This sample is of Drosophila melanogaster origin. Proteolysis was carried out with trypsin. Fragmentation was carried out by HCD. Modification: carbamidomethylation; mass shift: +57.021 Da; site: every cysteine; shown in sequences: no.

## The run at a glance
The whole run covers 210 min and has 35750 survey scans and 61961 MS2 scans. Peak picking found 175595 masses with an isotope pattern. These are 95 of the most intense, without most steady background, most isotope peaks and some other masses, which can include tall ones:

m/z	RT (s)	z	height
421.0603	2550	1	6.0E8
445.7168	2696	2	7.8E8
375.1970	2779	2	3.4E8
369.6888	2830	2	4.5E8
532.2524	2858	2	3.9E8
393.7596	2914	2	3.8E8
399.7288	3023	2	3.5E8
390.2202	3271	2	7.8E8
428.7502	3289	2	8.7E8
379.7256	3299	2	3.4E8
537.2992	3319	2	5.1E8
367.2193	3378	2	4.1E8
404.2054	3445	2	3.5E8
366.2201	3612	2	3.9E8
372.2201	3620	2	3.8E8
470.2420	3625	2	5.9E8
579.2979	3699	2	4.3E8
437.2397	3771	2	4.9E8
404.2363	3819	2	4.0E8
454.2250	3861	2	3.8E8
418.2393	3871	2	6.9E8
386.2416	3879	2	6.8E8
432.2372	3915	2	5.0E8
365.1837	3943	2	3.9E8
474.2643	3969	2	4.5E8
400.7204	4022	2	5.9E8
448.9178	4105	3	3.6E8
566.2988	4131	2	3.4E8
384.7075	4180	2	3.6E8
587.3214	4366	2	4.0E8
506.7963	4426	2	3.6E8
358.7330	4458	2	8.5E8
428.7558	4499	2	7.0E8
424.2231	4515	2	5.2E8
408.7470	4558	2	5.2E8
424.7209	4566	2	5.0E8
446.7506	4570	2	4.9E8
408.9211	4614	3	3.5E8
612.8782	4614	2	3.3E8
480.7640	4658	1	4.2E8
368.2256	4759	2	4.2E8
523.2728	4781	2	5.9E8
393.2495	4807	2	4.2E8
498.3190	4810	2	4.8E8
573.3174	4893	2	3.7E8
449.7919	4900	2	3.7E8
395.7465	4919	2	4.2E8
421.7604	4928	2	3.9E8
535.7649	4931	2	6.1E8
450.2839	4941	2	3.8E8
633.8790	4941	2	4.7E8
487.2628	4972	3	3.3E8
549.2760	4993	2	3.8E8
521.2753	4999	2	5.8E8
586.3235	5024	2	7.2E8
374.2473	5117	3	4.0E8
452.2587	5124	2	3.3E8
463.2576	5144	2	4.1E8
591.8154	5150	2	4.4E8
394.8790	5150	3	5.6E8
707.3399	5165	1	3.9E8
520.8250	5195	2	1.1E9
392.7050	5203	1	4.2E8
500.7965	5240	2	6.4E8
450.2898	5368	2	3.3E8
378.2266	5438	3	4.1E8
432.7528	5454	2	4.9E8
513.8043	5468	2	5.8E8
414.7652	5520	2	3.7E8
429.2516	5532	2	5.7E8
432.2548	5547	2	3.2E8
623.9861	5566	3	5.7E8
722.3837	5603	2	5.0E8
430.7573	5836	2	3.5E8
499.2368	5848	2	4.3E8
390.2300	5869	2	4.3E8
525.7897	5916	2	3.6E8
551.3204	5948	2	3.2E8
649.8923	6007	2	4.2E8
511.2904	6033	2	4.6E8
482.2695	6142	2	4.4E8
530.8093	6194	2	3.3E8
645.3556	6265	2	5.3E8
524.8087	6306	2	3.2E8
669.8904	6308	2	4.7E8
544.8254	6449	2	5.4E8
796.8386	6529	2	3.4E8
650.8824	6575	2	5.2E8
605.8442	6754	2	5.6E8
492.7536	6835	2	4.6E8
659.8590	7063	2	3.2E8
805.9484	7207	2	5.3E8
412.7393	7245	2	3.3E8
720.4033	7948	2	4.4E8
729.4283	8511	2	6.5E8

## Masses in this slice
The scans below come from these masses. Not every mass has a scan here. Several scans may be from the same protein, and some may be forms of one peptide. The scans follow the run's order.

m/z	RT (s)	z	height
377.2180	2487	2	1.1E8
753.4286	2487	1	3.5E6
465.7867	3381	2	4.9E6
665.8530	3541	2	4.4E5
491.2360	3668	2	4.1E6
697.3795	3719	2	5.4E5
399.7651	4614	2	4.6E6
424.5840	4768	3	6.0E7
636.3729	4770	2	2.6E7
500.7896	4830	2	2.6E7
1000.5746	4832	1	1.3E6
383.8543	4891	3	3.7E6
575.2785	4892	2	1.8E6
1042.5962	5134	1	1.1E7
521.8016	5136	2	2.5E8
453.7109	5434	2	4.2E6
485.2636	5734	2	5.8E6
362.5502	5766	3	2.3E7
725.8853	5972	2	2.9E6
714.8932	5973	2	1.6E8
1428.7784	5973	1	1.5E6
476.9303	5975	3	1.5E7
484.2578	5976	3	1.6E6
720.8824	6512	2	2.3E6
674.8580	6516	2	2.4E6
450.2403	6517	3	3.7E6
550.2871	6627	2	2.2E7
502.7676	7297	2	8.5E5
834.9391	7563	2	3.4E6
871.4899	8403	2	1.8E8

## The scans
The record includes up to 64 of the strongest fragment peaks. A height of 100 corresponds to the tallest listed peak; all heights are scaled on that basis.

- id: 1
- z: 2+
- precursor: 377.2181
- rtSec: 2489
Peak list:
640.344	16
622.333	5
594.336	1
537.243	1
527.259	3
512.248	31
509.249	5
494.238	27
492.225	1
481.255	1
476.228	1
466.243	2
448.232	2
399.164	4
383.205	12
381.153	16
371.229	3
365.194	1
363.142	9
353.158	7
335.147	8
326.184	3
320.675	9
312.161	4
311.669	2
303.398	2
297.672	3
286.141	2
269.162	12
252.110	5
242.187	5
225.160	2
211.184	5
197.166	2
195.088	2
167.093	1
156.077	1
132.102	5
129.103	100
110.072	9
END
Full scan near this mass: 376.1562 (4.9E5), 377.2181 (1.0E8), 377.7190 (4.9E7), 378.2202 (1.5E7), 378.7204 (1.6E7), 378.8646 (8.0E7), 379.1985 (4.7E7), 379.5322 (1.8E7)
Peak labels: y5 (512.248), y5-H2O (494.238), y6 (640.344), int. EGGH (381.153), y2 (269.162), y4 (383.205), y6^2 (320.675), immonium H (110.072), b6 (622.333), b2 (242.187), int. GGH (252.110), y1 (132.102), y6-NH3^2 (312.161), y3 (326.184), b3 (371.229), b2-NH3 (225.160), int. GH (195.088), b6^2 (311.669), a6 (594.336), int. GH-CO (167.093), y4-H2O (365.194)
Top candidate: LKEGGHI
P(correct): 99%
Protein: Electron transfer flavoprotein subunit beta (Etfb, Q8MR58)

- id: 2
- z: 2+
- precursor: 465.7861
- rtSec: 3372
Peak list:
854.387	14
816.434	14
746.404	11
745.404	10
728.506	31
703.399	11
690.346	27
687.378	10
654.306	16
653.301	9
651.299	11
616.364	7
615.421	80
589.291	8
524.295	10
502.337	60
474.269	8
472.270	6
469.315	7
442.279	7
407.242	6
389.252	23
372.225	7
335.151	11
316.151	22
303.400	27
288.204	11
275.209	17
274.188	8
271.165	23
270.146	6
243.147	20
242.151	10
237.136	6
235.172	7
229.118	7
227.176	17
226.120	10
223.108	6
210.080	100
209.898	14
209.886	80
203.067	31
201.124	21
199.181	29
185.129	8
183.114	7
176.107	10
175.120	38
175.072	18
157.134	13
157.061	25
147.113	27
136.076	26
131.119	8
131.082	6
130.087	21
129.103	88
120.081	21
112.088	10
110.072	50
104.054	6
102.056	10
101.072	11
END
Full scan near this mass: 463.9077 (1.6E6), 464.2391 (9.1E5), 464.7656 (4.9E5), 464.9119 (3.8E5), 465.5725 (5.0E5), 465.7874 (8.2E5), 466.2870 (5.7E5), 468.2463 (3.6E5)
Peak labels: y1-H2O (129.103), y5 (615.421), y4 (502.337), b2 (203.067), y6 (728.506), y1 (147.113), y3 (389.252), b3 (316.151), y1-NH3 (130.087), a2 (175.072), y2 (275.209), y3-NH3 (372.225), int. LLNK (469.315)
Top candidate: SDILLNKK
P(correct): 99%
Protein: Large ribosomal subunit protein bL20m (mRpL20, Q9VU36)

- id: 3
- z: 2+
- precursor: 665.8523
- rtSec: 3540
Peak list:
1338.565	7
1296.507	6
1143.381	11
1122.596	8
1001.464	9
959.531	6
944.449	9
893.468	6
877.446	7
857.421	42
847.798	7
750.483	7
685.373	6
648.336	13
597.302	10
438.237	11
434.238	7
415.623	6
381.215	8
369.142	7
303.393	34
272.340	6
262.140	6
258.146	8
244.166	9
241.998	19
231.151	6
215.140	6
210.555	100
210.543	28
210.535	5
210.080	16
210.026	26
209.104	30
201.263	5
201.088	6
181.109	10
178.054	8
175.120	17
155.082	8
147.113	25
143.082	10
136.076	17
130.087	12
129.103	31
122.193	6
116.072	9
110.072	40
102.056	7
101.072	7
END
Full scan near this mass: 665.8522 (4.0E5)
Peak labels: nothing assigned
Top candidate: none found

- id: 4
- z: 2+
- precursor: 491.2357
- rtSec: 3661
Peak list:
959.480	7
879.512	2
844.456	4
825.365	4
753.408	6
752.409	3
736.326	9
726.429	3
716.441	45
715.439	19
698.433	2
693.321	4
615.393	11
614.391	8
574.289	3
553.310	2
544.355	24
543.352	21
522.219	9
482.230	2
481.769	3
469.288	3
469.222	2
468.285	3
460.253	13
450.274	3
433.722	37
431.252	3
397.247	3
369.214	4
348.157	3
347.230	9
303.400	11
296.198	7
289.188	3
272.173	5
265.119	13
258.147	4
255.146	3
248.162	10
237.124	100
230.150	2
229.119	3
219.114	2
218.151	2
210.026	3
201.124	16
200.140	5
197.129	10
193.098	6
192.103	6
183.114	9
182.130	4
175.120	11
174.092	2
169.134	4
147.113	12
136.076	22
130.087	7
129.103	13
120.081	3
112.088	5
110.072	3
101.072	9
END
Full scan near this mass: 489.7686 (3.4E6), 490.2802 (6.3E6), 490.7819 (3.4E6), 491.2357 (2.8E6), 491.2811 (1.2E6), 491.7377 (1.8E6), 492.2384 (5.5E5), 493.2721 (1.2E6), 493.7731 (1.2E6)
Peak labels: y4 (460.253), y1 (175.120), b5 (522.219), immonium R-NH3 (112.088), y2 (272.173), y8 (844.456), y2-NH3 (255.146), p-H2O^2 (482.230)
Top candidate: DLGVDTSPR + a sodium ion in place of a proton (+21.982 Da) (site open)
P(correct): 40%
Alternatives: VGTRCCTK - 20%
Protein: Electron transfer flavoprotein subunit beta (Etfb, Q8MR58), if the peptide is right

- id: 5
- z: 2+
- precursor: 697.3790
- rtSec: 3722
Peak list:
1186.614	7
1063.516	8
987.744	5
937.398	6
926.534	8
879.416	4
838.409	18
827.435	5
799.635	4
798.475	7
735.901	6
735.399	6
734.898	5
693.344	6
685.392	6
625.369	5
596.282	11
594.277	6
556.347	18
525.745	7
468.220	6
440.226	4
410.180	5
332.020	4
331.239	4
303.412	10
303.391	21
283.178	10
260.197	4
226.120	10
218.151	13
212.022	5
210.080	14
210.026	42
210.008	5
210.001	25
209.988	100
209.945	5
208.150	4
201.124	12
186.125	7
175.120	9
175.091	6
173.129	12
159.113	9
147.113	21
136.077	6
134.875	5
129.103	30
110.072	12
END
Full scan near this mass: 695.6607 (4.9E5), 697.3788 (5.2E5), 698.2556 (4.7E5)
Peak labels: y1-H2O (129.103), y1 (147.113), y5 (556.347), b8 (838.409), y2 (218.151), immonium H (110.072), y2-NH3 (201.124), b6 (596.282), a2 (159.113), b10 (1063.516), y8 (926.534), y7 (798.475), b5 (468.220), y6 (685.392), int. SGHQ (410.180), a5 (440.226), y3 (331.239)
Top candidate: SVSGHQIEPQIAK
P(correct): 99%
Protein: NADH dehydrogenase (ubiquinone) complex I, assembly factor 6 homolog (sicily, Q9VYS5)

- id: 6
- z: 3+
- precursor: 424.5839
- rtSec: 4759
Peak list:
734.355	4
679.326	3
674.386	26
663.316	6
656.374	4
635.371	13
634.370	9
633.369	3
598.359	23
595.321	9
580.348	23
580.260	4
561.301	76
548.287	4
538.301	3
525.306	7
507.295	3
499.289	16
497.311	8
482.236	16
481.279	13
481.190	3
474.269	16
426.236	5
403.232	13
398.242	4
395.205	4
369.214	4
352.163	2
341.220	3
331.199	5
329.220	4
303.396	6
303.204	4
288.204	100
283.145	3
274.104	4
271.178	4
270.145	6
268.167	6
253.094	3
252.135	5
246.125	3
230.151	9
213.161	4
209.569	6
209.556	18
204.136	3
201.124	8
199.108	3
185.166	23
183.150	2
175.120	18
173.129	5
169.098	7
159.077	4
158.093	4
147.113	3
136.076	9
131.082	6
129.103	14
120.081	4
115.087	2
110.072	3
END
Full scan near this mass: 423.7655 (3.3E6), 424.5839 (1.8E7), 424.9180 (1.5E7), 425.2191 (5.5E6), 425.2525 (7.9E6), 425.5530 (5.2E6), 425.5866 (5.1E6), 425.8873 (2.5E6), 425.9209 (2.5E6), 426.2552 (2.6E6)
Peak labels: y2 (288.204), y5 (561.301), y6 (674.386), int. VL-CO (185.166), b6 (598.359), b6-H2O (580.348), y1 (175.120), y4 (474.269), b5 (499.289), b5-H2O (481.279), y3 (403.232), b2 (230.151), int. LS (201.124), int. PA (169.098), int. TPA (270.145), int. PAV (268.167), int. SA-CO (131.082), int. LS-CO (173.129), b3 (331.199), int. TPA-H2O (252.135), int. VL (213.161), int. SAD (274.104), int. TPAV (369.214), y2-NH3 (271.178), y1-NH3 (158.093), int. SA (159.077), a3 (303.204), int. KTPA (398.242), y6-H2O (656.374), int. TP (199.108)
Top candidate: TKTPAVLSADLR
P(correct): 99%
Protein: Electron transfer flavoprotein subunit beta (Etfb, Q8MR58)
Likely also present: MPHDVVLSGYR, 3+, precursor 425.22. Ions: y3 (395.205), b4 (481.190), y4 (482.236), b5 (580.260), y5 (595.321), b6 (679.326)

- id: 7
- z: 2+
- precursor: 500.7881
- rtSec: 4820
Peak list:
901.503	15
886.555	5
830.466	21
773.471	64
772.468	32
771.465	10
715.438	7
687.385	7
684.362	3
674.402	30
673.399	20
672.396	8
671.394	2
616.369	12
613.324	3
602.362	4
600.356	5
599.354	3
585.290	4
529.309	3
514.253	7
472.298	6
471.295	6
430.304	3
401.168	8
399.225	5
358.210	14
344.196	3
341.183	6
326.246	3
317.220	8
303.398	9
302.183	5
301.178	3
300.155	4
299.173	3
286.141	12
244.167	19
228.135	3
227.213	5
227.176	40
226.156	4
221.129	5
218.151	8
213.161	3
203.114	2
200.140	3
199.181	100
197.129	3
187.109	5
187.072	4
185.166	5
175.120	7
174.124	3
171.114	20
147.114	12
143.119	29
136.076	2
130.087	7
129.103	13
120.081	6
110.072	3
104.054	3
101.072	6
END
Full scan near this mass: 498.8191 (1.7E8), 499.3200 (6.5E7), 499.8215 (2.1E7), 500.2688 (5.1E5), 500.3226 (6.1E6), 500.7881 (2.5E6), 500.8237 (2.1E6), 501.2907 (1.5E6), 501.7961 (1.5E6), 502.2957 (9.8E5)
Peak labels: a2 (143.119), y8 (830.466), b2 (171.114), y9 (901.503), y1-H2O (129.103), y1 (147.114), b3 (286.141), y6 (616.369), int. ADVD (401.168), y2 (218.151), y3 (317.220), y7 (715.438), y1-NH3 (130.087), int. VDAL (399.225), int. DAL (300.155), y4 (430.304), y2-H2O (200.140), b7 (684.362)
Top candidate: VADVDALVAK
P(correct): 99%
Protein: Electron transfer flavoprotein subunit beta (Etfb, Q8MR58)

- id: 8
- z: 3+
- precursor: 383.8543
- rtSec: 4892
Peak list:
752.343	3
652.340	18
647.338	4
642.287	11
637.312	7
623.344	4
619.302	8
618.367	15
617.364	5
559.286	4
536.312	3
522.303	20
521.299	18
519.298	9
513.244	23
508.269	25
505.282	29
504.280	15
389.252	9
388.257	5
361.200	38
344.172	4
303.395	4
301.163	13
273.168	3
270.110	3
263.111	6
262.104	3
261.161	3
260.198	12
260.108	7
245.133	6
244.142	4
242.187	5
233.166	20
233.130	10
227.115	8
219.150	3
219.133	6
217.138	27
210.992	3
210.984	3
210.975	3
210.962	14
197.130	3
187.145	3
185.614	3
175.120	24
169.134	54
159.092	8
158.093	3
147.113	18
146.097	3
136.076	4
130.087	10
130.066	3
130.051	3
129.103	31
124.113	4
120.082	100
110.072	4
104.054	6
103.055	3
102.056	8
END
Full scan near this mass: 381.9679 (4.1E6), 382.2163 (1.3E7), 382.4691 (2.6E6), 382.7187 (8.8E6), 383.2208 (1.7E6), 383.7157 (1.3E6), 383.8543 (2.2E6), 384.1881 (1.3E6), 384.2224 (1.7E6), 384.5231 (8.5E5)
Peak labels: immonium F (120.082), y2 (361.200), y3 (508.269), y1 (175.120), b5 (513.244), b3 (301.163), b6 (642.287), immonium W (159.092), immonium E (102.056), y4-H2O (619.302), b2-NH3 (227.115), y4 (637.312), b2 (244.142), y2-NH3 (344.172), int. GPD (270.110), a3 (273.168), y1-NH3 (158.093), y5 (752.343)
Top candidate: SRGPDEFWR
P(correct): 99%
Protein: Large ribosomal subunit protein bL20m (mRpL20, Q9VU36)

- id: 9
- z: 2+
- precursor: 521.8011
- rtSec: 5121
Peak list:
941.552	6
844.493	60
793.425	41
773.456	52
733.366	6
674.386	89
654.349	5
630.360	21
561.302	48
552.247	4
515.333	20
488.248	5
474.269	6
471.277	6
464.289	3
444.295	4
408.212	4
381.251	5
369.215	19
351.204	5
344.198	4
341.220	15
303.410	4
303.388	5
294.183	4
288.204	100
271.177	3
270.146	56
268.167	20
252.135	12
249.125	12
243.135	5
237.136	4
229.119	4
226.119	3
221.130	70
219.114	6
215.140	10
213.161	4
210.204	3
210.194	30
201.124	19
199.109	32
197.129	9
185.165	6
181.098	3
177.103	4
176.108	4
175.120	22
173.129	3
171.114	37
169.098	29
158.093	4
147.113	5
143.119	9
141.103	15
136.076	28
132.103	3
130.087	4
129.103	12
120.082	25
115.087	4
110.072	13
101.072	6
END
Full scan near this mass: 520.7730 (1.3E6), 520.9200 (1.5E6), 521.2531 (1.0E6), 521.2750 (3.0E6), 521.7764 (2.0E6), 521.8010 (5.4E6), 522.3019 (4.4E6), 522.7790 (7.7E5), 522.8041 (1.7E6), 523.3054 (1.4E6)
Compared with scan 6, this peptide measures about 229.14 Da lighter. The peaks in common include scan 6's y1, y2, y4, y5 and y6. Moved by the same mass: that scan's b5 to 270.146 (b3 here), b6 to 369.215 (b4 here).
Peak labels: y2 (288.204), y6 (674.386), y8 (844.493), b3 (270.146), y7 (773.456), y5 (561.302), a2 (171.114), b2 (199.109), int. PA (169.098), y1 (175.120), int. PAV (268.167), int. LS (201.124), b4 (369.215), int. PA-CO (141.103), a4 (341.220), b3-H2O (252.135), y9 (941.552), int. VL-CO (185.165), y9^2 (471.277), y4 (474.269), int. PAVL (381.251), b4-H2O (351.204), int. DL (229.119), int. VL (213.161), y1-NH3 (158.093), b5-H2O (464.289), y2-NH3 (271.177), b2-H2O (181.098), int. LS-CO (173.129)
Top candidate: TPAVLSADLR
P(correct): 99%
Protein: Electron transfer flavoprotein subunit beta (Etfb, Q8MR58)
Likely also present: TFYDAAVVR, 2+, precursor 521.28. Ions: b2 (249.125), y4 (444.295), y5 (515.333), y6 (630.360), y7 (793.425)

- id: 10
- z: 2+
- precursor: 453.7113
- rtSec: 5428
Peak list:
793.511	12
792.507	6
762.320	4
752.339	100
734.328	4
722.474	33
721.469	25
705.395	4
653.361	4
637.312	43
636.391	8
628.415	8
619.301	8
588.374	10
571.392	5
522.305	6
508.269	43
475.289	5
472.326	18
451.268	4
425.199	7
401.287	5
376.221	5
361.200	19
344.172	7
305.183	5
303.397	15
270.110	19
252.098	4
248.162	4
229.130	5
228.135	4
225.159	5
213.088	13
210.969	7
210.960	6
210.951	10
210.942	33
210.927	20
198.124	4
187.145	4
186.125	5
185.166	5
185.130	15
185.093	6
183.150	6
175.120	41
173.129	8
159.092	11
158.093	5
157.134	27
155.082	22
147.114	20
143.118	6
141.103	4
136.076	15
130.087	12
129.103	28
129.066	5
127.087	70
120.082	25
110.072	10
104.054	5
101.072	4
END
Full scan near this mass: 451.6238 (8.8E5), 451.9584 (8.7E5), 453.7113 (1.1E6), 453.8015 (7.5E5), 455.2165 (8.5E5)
Relative to scan 8, this peptide measures about 243.13 Da lighter. The peaks in common include that scan's y1, y2, y3, y4 and y5. Shifted by that mass: that scan's b5 to 270.110 (b3 here).
Peak labels: y5 (752.339), a2 (127.087), y3 (508.269), y4 (637.312), y1 (175.120), immonium F (120.082), b2 (155.082), b3 (270.110), y2 (361.200), int. PD (213.088), immonium W (159.092), y4-H2O (619.301), y6^2 (425.199), y2-NH3 (344.172), int. PD-CO (185.093), y1-NH3 (158.093), y5-H2O (734.328), b3-H2O (252.098)
Top candidate: GPDEFWR
P(correct): 99%
Protein: Large ribosomal subunit protein bL20m (mRpL20, Q9VU36)

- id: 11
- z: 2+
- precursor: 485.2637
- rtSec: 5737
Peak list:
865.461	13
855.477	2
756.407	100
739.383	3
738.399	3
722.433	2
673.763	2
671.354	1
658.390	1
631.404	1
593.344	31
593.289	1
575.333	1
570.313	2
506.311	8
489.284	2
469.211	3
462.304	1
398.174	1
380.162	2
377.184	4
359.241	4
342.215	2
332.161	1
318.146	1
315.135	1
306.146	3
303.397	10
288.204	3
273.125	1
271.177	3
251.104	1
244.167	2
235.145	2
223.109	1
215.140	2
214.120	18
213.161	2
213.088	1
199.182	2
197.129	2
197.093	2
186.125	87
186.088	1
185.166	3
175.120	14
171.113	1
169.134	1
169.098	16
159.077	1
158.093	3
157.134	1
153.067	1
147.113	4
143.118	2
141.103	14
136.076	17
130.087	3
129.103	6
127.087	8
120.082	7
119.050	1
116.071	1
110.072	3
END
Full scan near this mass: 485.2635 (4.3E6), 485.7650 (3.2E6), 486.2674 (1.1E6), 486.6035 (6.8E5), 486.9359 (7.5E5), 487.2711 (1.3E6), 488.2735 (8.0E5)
Peak labels: y6 (756.407), a2 (186.125), y5 (593.344), b2 (214.120), immonium Y (136.076), y1 (175.120), y4 (506.311), immonium F (120.082), y3 (359.241), b3 (377.184), y6-NH3 (739.383), y6-H2O (738.399), y2-NH3 (271.177), int. YSFA (469.211), y2 (288.204), int. SFA (306.146), y1-NH3 (158.093), y3-NH3 (342.215), y4-NH3 (489.284), y7 (855.477), b2-NH3 (197.093), int. YSF-H2O (380.162), int. YS-CO (223.109), int. YS (251.104), int. YSF (398.174), y5-H2O (575.333)
Top candidate: NVYSFAIR
P(correct): 99%
Protein: Large ribosomal subunit protein bL20m (mRpL20, Q9VU36)

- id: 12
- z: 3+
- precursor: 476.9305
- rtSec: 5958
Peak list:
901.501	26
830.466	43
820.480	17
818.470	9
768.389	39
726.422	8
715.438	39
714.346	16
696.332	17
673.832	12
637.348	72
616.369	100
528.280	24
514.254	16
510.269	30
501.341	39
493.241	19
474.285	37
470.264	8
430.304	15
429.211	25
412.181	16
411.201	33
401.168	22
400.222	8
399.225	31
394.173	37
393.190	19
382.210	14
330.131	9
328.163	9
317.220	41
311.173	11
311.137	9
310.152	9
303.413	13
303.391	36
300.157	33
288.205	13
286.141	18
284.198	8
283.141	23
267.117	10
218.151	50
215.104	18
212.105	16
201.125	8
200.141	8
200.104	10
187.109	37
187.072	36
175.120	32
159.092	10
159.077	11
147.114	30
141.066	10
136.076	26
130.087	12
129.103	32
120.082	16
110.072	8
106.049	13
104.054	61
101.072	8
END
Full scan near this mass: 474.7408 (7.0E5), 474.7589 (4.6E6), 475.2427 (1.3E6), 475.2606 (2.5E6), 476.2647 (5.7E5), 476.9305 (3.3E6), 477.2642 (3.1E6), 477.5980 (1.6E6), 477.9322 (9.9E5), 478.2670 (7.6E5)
Against scan 7, this peptide measures about 428.21 Da heavier. The peaks in common include that scan's y1, y2, y3, y4, y6, y7, y8 and y9. Moved by the same mass: that scan's b3 to 714.346 (b8 here).
Peak labels: y6 (616.369), y2 (218.151), y8 (830.466), y3 (317.220), y7 (715.438), y5 (501.341), int. DV-CO (187.109), int. AD (187.072), int. DAL (300.157), b5-H2O (411.201), y1-H2O (129.103), int. VDAL (399.225), y1 (147.114), b6-H2O (510.269), y9 (901.501), b5 (429.211), b6 (528.280), int. ADVD (401.168), int. VAD (286.141), int. DV (215.104), b8-H2O (696.332), b5-NH3 (412.181), b8 (714.346), y4 (430.304), y1-NH3 (130.087), int. AD-CO (159.077), b2 (200.104), int. DVD (330.131), b4-H2O (310.152), b4 (328.163), b4-NH3 (311.137), a1 (101.072), int. ALV (284.198), y2-H2O (200.141), y2-NH3 (201.125)
Top candidate: QAGATVADVDALVAK
P(correct): 99%
Protein: Electron transfer flavoprotein subunit beta (Etfb, Q8MR58)

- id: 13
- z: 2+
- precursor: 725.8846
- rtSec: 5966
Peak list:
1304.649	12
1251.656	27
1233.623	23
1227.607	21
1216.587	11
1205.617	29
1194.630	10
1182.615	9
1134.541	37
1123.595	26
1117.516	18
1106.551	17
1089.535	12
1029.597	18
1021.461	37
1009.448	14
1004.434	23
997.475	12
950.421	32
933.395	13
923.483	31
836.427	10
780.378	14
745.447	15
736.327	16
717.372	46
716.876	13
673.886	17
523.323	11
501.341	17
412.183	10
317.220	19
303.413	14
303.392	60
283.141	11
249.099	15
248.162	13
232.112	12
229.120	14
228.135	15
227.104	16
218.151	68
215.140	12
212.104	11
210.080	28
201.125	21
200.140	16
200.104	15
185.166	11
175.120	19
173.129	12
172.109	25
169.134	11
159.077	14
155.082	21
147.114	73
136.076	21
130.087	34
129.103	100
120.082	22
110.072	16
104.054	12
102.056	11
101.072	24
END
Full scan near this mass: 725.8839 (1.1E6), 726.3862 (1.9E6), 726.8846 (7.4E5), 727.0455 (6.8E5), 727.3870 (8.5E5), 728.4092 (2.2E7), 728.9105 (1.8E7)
Relative to scan 12, the neutral mass is about 21.98 Da heavier. Shared peaks include scan 12's b2, y1, y2, y3 and y5. Moved by the same mass: scan 12's b8 to 736.327, y9 to 923.483.
Peak labels: y1-H2O (129.103), y1 (147.114), y2 (218.151), p-NH3^2 (717.372), b12 (1134.541), b11 (1021.461), y1-NH3 (130.087), b10 (950.421), y9 (923.483), a13 (1205.617), y13 (1251.656), y11 (1123.595), a2 (172.109), a1 (101.072), b13 (1233.623), b11-NH3 (1004.434), y2-NH3 (201.125), y3 (317.220), b12-NH3 (1117.516), a12 (1106.551), y5 (501.341), b8 (736.327), y2-H2O (200.140), b2 (200.104), p-H2O^2 (716.876), b10-NH3 (933.395), b14 (1304.649), b13-NH3 (1216.587), b5-NH3 (412.183), y12 (1194.630)
Top candidate: QAGATVADVDALVAK with a sodium ion in place of a proton (+21.982 Da) (unlocalised)
P(correct): 90%
Protein: Electron transfer flavoprotein subunit beta (Etfb, Q8MR58)

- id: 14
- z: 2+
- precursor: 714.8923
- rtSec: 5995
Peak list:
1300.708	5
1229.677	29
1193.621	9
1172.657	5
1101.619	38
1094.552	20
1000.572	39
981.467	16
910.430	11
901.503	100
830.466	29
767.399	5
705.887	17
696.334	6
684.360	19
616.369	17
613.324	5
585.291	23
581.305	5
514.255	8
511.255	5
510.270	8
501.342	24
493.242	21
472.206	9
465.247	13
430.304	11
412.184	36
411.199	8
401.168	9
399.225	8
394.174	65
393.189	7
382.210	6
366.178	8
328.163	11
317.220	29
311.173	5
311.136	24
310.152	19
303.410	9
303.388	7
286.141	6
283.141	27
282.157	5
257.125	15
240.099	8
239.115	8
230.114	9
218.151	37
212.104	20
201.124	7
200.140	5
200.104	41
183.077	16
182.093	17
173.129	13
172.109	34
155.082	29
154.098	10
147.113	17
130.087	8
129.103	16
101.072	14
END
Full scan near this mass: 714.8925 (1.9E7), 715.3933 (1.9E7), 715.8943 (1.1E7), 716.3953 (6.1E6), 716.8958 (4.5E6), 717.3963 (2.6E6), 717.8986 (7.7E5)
The same neutral mass as scan 12, at another charge. Recurring here: that scan's y1, y2, y3, y4, y5, y6, y8 and y9.
Peak labels: y9 (901.503), b2 (200.104), y10 (1000.572), y11 (1101.619), y2 (218.151), b5-NH3 (412.184), a2 (172.109), y8 (830.466), y3 (317.220), y13 (1229.677), y5 (501.342), b4-NH3 (311.136), int. GAT-H2O (212.104), b12-H2O (1094.552), b4-H2O (310.152), y6 (616.369), b2-H2O (182.093), p-H2O^2 (705.887), y1 (147.113), y1-H2O (129.103), b2-NH3 (183.077), b11-H2O (981.467), b3 (257.125), a1 (101.072), b10-H2O (910.430), y4 (430.304), b4 (328.163), int. GAT (230.114), b13-H2O (1193.621), int. ADVD (401.168), b3-H2O (239.115), int. VDAL (399.225), b5-H2O (411.199), b6-H2O (510.270), y1-NH3 (130.087), b3-NH3 (240.099), y2-NH3 (201.124), b8-H2O (696.334), int. VAD (286.141), y2-H2O (200.140), y14 (1300.708), b7-H2O (581.305), y12 (1172.657), b6-NH3 (511.255)
Top candidate: QAGATVADVDALVAK
P(correct): 99%
Protein: Electron transfer flavoprotein subunit beta (Etfb, Q8MR58)

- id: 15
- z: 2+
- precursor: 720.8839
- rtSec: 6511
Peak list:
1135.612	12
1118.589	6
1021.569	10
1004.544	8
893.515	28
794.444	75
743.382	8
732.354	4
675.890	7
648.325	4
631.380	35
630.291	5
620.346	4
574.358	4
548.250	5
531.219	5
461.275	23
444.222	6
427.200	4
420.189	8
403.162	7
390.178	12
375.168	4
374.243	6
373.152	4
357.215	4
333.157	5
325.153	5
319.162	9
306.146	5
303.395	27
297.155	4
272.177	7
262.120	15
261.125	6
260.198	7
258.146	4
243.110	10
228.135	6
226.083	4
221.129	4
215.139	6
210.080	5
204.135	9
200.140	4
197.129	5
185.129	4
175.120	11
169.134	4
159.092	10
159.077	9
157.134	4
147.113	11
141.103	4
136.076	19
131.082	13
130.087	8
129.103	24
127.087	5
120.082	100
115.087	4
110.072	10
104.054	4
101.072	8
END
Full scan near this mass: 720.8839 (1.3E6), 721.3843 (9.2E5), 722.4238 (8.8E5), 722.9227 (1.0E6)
Peak labels: immonium F (120.082), y7 (794.444), y6 (631.380), y8 (893.515), y1-H2O (129.103), y4 (461.275), immonium Y (136.076), int. FN (262.120), a2 (131.082), y10 (1135.612), int. FNQ (390.178), y1 (147.113), y9 (1021.569), int. NQ (243.110), b2 (159.077), y9-NH3 (1004.544), immonium Q (101.072), b4 (420.189), y1-NH3 (130.087), b4-NH3 (403.162), y2 (260.198), y3 (374.243), int. QV (228.135), y10-NH3 (1118.589), b5 (548.250), b5-NH3 (531.219), b6-NH3 (630.291), int. AFN (333.157), b3 (306.146), y3-NH3 (357.215), y5 (574.358), int. GLS (258.146), int. QV-CO (200.140)
Top candidate: SAFNQVYGLSNLK
P(correct): 99%
Protein: Large ribosomal subunit protein bL20m (mRpL20, Q9VU36)

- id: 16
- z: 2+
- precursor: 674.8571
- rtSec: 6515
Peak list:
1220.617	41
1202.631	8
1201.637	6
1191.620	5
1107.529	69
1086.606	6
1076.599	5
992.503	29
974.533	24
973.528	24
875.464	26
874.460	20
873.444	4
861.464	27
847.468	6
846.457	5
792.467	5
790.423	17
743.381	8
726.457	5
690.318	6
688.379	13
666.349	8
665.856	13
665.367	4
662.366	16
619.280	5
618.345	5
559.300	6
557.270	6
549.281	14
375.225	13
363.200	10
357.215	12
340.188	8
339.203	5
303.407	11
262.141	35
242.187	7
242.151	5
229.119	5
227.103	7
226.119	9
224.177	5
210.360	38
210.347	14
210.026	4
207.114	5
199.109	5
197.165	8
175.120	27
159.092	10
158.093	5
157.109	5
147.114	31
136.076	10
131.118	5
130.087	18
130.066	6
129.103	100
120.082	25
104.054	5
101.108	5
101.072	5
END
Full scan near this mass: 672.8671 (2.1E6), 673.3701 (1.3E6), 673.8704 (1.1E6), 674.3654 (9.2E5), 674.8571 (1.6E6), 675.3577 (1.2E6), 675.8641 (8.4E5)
Peak labels: y9 (1107.529), y10 (1220.617), y8 (992.503), y1 (175.120), y7 (861.464), y6 (790.423), y5 (662.366), y4 (549.281), p-H2O^2 (665.856), b3 (357.215), y3 (363.200), immonium W (159.092), p-NH3^2 (666.349), b3-NH3 (340.188), b2 (242.187), b2-H2O (224.177), a1 (101.108), y1-NH3 (158.093), b3-H2O (339.203), immonium Q (101.072), y1-H2O (157.109), immonium M (104.054)
Top candidate: KLDMAQLWSTR
P(correct): 99%
Protein: Large ribosomal subunit protein bL20m (mRpL20, Q9VU36)

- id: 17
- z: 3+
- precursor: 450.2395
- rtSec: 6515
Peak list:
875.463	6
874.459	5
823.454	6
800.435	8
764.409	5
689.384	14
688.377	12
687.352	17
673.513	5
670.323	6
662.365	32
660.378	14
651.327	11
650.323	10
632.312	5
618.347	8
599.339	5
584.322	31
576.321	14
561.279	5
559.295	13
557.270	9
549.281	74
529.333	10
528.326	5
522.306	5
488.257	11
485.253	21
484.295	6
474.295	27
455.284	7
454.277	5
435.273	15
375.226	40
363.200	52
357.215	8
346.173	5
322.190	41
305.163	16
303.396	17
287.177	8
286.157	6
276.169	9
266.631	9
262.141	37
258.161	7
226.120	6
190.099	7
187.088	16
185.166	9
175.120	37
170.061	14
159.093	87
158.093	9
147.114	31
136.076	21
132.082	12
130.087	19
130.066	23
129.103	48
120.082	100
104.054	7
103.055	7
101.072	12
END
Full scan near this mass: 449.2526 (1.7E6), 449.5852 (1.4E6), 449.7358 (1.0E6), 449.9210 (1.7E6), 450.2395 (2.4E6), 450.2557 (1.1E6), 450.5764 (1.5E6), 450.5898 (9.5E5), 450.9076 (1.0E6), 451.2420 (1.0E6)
Same neutral mass as scan 16, in a different charge state and at about the same time. Recurring here: that scan's b3, y1, y3, y4 and y5.
Peak labels: immonium W (159.093), y4 (549.281), y3 (363.200), y1 (175.120), y5 (662.365), b8-NH3^2 (485.253), b6 (687.352), b5 (559.295), immonium Q (101.072), b4 (488.257), y1-NH3 (158.093), y4-NH3^2 (266.631), y2 (276.169), b3 (357.215), b7 (800.435), immonium M (104.054), b6-NH3 (670.323), y3-NH3 (346.173)
Top candidate: KLDMAQLWSTR
P(correct): 90%
Protein: Large ribosomal subunit protein bL20m (mRpL20, Q9VU36)

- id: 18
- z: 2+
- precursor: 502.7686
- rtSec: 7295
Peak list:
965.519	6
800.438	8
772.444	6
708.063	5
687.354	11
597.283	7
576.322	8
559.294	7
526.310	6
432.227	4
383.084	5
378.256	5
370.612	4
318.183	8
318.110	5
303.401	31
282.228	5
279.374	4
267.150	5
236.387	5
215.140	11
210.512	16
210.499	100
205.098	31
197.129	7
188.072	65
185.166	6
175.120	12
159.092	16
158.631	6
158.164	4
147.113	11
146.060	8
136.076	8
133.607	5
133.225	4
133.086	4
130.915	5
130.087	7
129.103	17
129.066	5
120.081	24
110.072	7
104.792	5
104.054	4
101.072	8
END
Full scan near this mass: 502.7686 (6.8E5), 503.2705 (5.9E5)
Compared with scan 17, the neutral mass is about 344.17 Da lighter. The peaks in common include scan 17's b5, b6 and b7. Shifted by that mass: that scan's y5 to 318.183 (y2 here).
Peak labels: y1 (205.098), immonium W (159.092), b6 (687.354), b7 (800.438), y2 (318.183), immonium Q (101.072), b5 (559.294), a7 (772.444), immonium M (104.054)
Top candidate: KLDMAQLW
P(correct): 60%
Protein: Large ribosomal subunit protein bL20m (mRpL20, Q9VU36), if the peptide is right

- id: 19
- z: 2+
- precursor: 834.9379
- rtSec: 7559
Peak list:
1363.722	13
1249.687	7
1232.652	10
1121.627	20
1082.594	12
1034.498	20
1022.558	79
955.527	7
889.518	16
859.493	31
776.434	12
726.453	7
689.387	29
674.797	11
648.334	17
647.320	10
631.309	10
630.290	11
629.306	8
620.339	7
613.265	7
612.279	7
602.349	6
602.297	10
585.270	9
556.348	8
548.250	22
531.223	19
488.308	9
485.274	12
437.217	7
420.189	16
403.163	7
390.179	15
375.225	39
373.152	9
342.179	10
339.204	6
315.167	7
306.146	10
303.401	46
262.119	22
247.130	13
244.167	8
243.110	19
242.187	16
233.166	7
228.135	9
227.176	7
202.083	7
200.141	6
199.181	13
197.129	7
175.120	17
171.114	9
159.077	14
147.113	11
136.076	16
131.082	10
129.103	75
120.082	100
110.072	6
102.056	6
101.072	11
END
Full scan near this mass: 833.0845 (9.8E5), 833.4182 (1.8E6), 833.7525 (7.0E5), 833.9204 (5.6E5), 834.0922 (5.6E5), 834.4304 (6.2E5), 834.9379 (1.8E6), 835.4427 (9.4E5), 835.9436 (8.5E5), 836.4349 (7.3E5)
Relative to scan 15, this peptide measures about 228.11 Da heavier. Shared peaks include that scan's b2, b3, b4 and b5. Shifted by that mass: that scan's y1 to 375.225 (y3 here), y2 to 488.308 (y4 here), y3 to 602.349 (y5 here), y4 to 689.387 (y6 here), y6 to 859.493 (y8 here).
Peak labels: immonium F (120.082), y9 (1022.558), y3 (375.225), y8 (859.493), y6 (689.387), int. FN (262.119), b5 (548.250), y10 (1121.627), b5-NH3 (531.223), int. NQ (243.110), int. LK (242.187), immonium Y (136.076), b4 (420.189), int. FNQ (390.179), b2 (159.077), y12 (1363.722), y2 (247.130), b6-NH3 (630.290), immonium Q (101.072), y11-NH3 (1232.652), a2 (131.082), b6 (647.320), b3 (306.146), int. NQV (342.179), y4 (488.308), int. QV (228.135), int. GL (171.114), b6-H2O (629.306), int. SN (202.083), b4-NH3 (403.163), int. LSN (315.167), y11 (1249.687), y5 (602.349), int. QV-CO (200.141)
Top candidate: SAFNQVYGLSNLKLD
P(correct): 99%
Protein: Large ribosomal subunit protein bL20m (mRpL20, Q9VU36)

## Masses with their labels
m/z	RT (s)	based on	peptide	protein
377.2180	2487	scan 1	LKEGGHI	Etfb
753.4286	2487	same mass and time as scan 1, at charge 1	LKEGGHI	Etfb
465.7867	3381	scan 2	SDILLNKK	mRpL20
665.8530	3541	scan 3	no label	-
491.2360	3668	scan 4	DLGVDTSPR and a sodium ion in place of a proton (+21.982 Da), position not fixed by the fragments (only a guess)	Etfb, if the peptide is right
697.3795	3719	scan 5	SVSGHQIEPQIAK	sicily
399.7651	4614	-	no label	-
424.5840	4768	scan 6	TKTPAVLSADLR	Etfb
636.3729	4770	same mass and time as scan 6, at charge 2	TKTPAVLSADLR	Etfb
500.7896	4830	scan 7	VADVDALVAK	Etfb
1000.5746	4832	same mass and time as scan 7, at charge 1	VADVDALVAK	Etfb
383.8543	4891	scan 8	SRGPDEFWR	mRpL20
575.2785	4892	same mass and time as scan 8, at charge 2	SRGPDEFWR	mRpL20
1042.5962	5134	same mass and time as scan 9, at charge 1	TPAVLSADLR	Etfb
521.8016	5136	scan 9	TPAVLSADLR	Etfb
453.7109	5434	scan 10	GPDEFWR	mRpL20
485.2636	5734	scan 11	NVYSFAIR	mRpL20
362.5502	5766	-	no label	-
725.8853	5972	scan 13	QAGATVADVDALVAK and a sodium ion in place of a proton (+21.982 Da), position not fixed by the fragments	Etfb
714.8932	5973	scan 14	QAGATVADVDALVAK	Etfb
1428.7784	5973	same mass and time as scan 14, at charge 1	QAGATVADVDALVAK	Etfb
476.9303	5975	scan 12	QAGATVADVDALVAK	Etfb
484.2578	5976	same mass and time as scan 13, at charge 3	QAGATVADVDALVAK, carrying a sodium ion in place of a proton (+21.982 Da) at an undetermined site	Etfb
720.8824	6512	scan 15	SAFNQVYGLSNLK	mRpL20
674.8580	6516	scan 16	KLDMAQLWSTR	mRpL20
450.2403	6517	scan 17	KLDMAQLWSTR	mRpL20
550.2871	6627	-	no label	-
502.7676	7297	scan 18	KLDMAQLW (uncertain)	mRpL20, if the peptide is right
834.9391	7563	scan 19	SAFNQVYGLSNLKLD	mRpL20
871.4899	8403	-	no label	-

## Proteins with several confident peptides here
- Scans 1, 6, 7, 9, 12, 13 and 14: 5 peptides of Electron transfer flavoprotein subunit beta (Etfb, Q8MR58). These scans cover residues 174-185 and 233-254 of its 254 residues. Scan 4 may belong here too.
- Scans 2, 8, 10, 11, 15, 16, 17 and 19: 7 peptides of Large ribosomal subunit protein bL20m (mRpL20, Q9VU36). These scans cover residues 12-20, 37-44, 61-71, 93-100 and 136-150 of its 150 residues. Scan 18 may belong here too.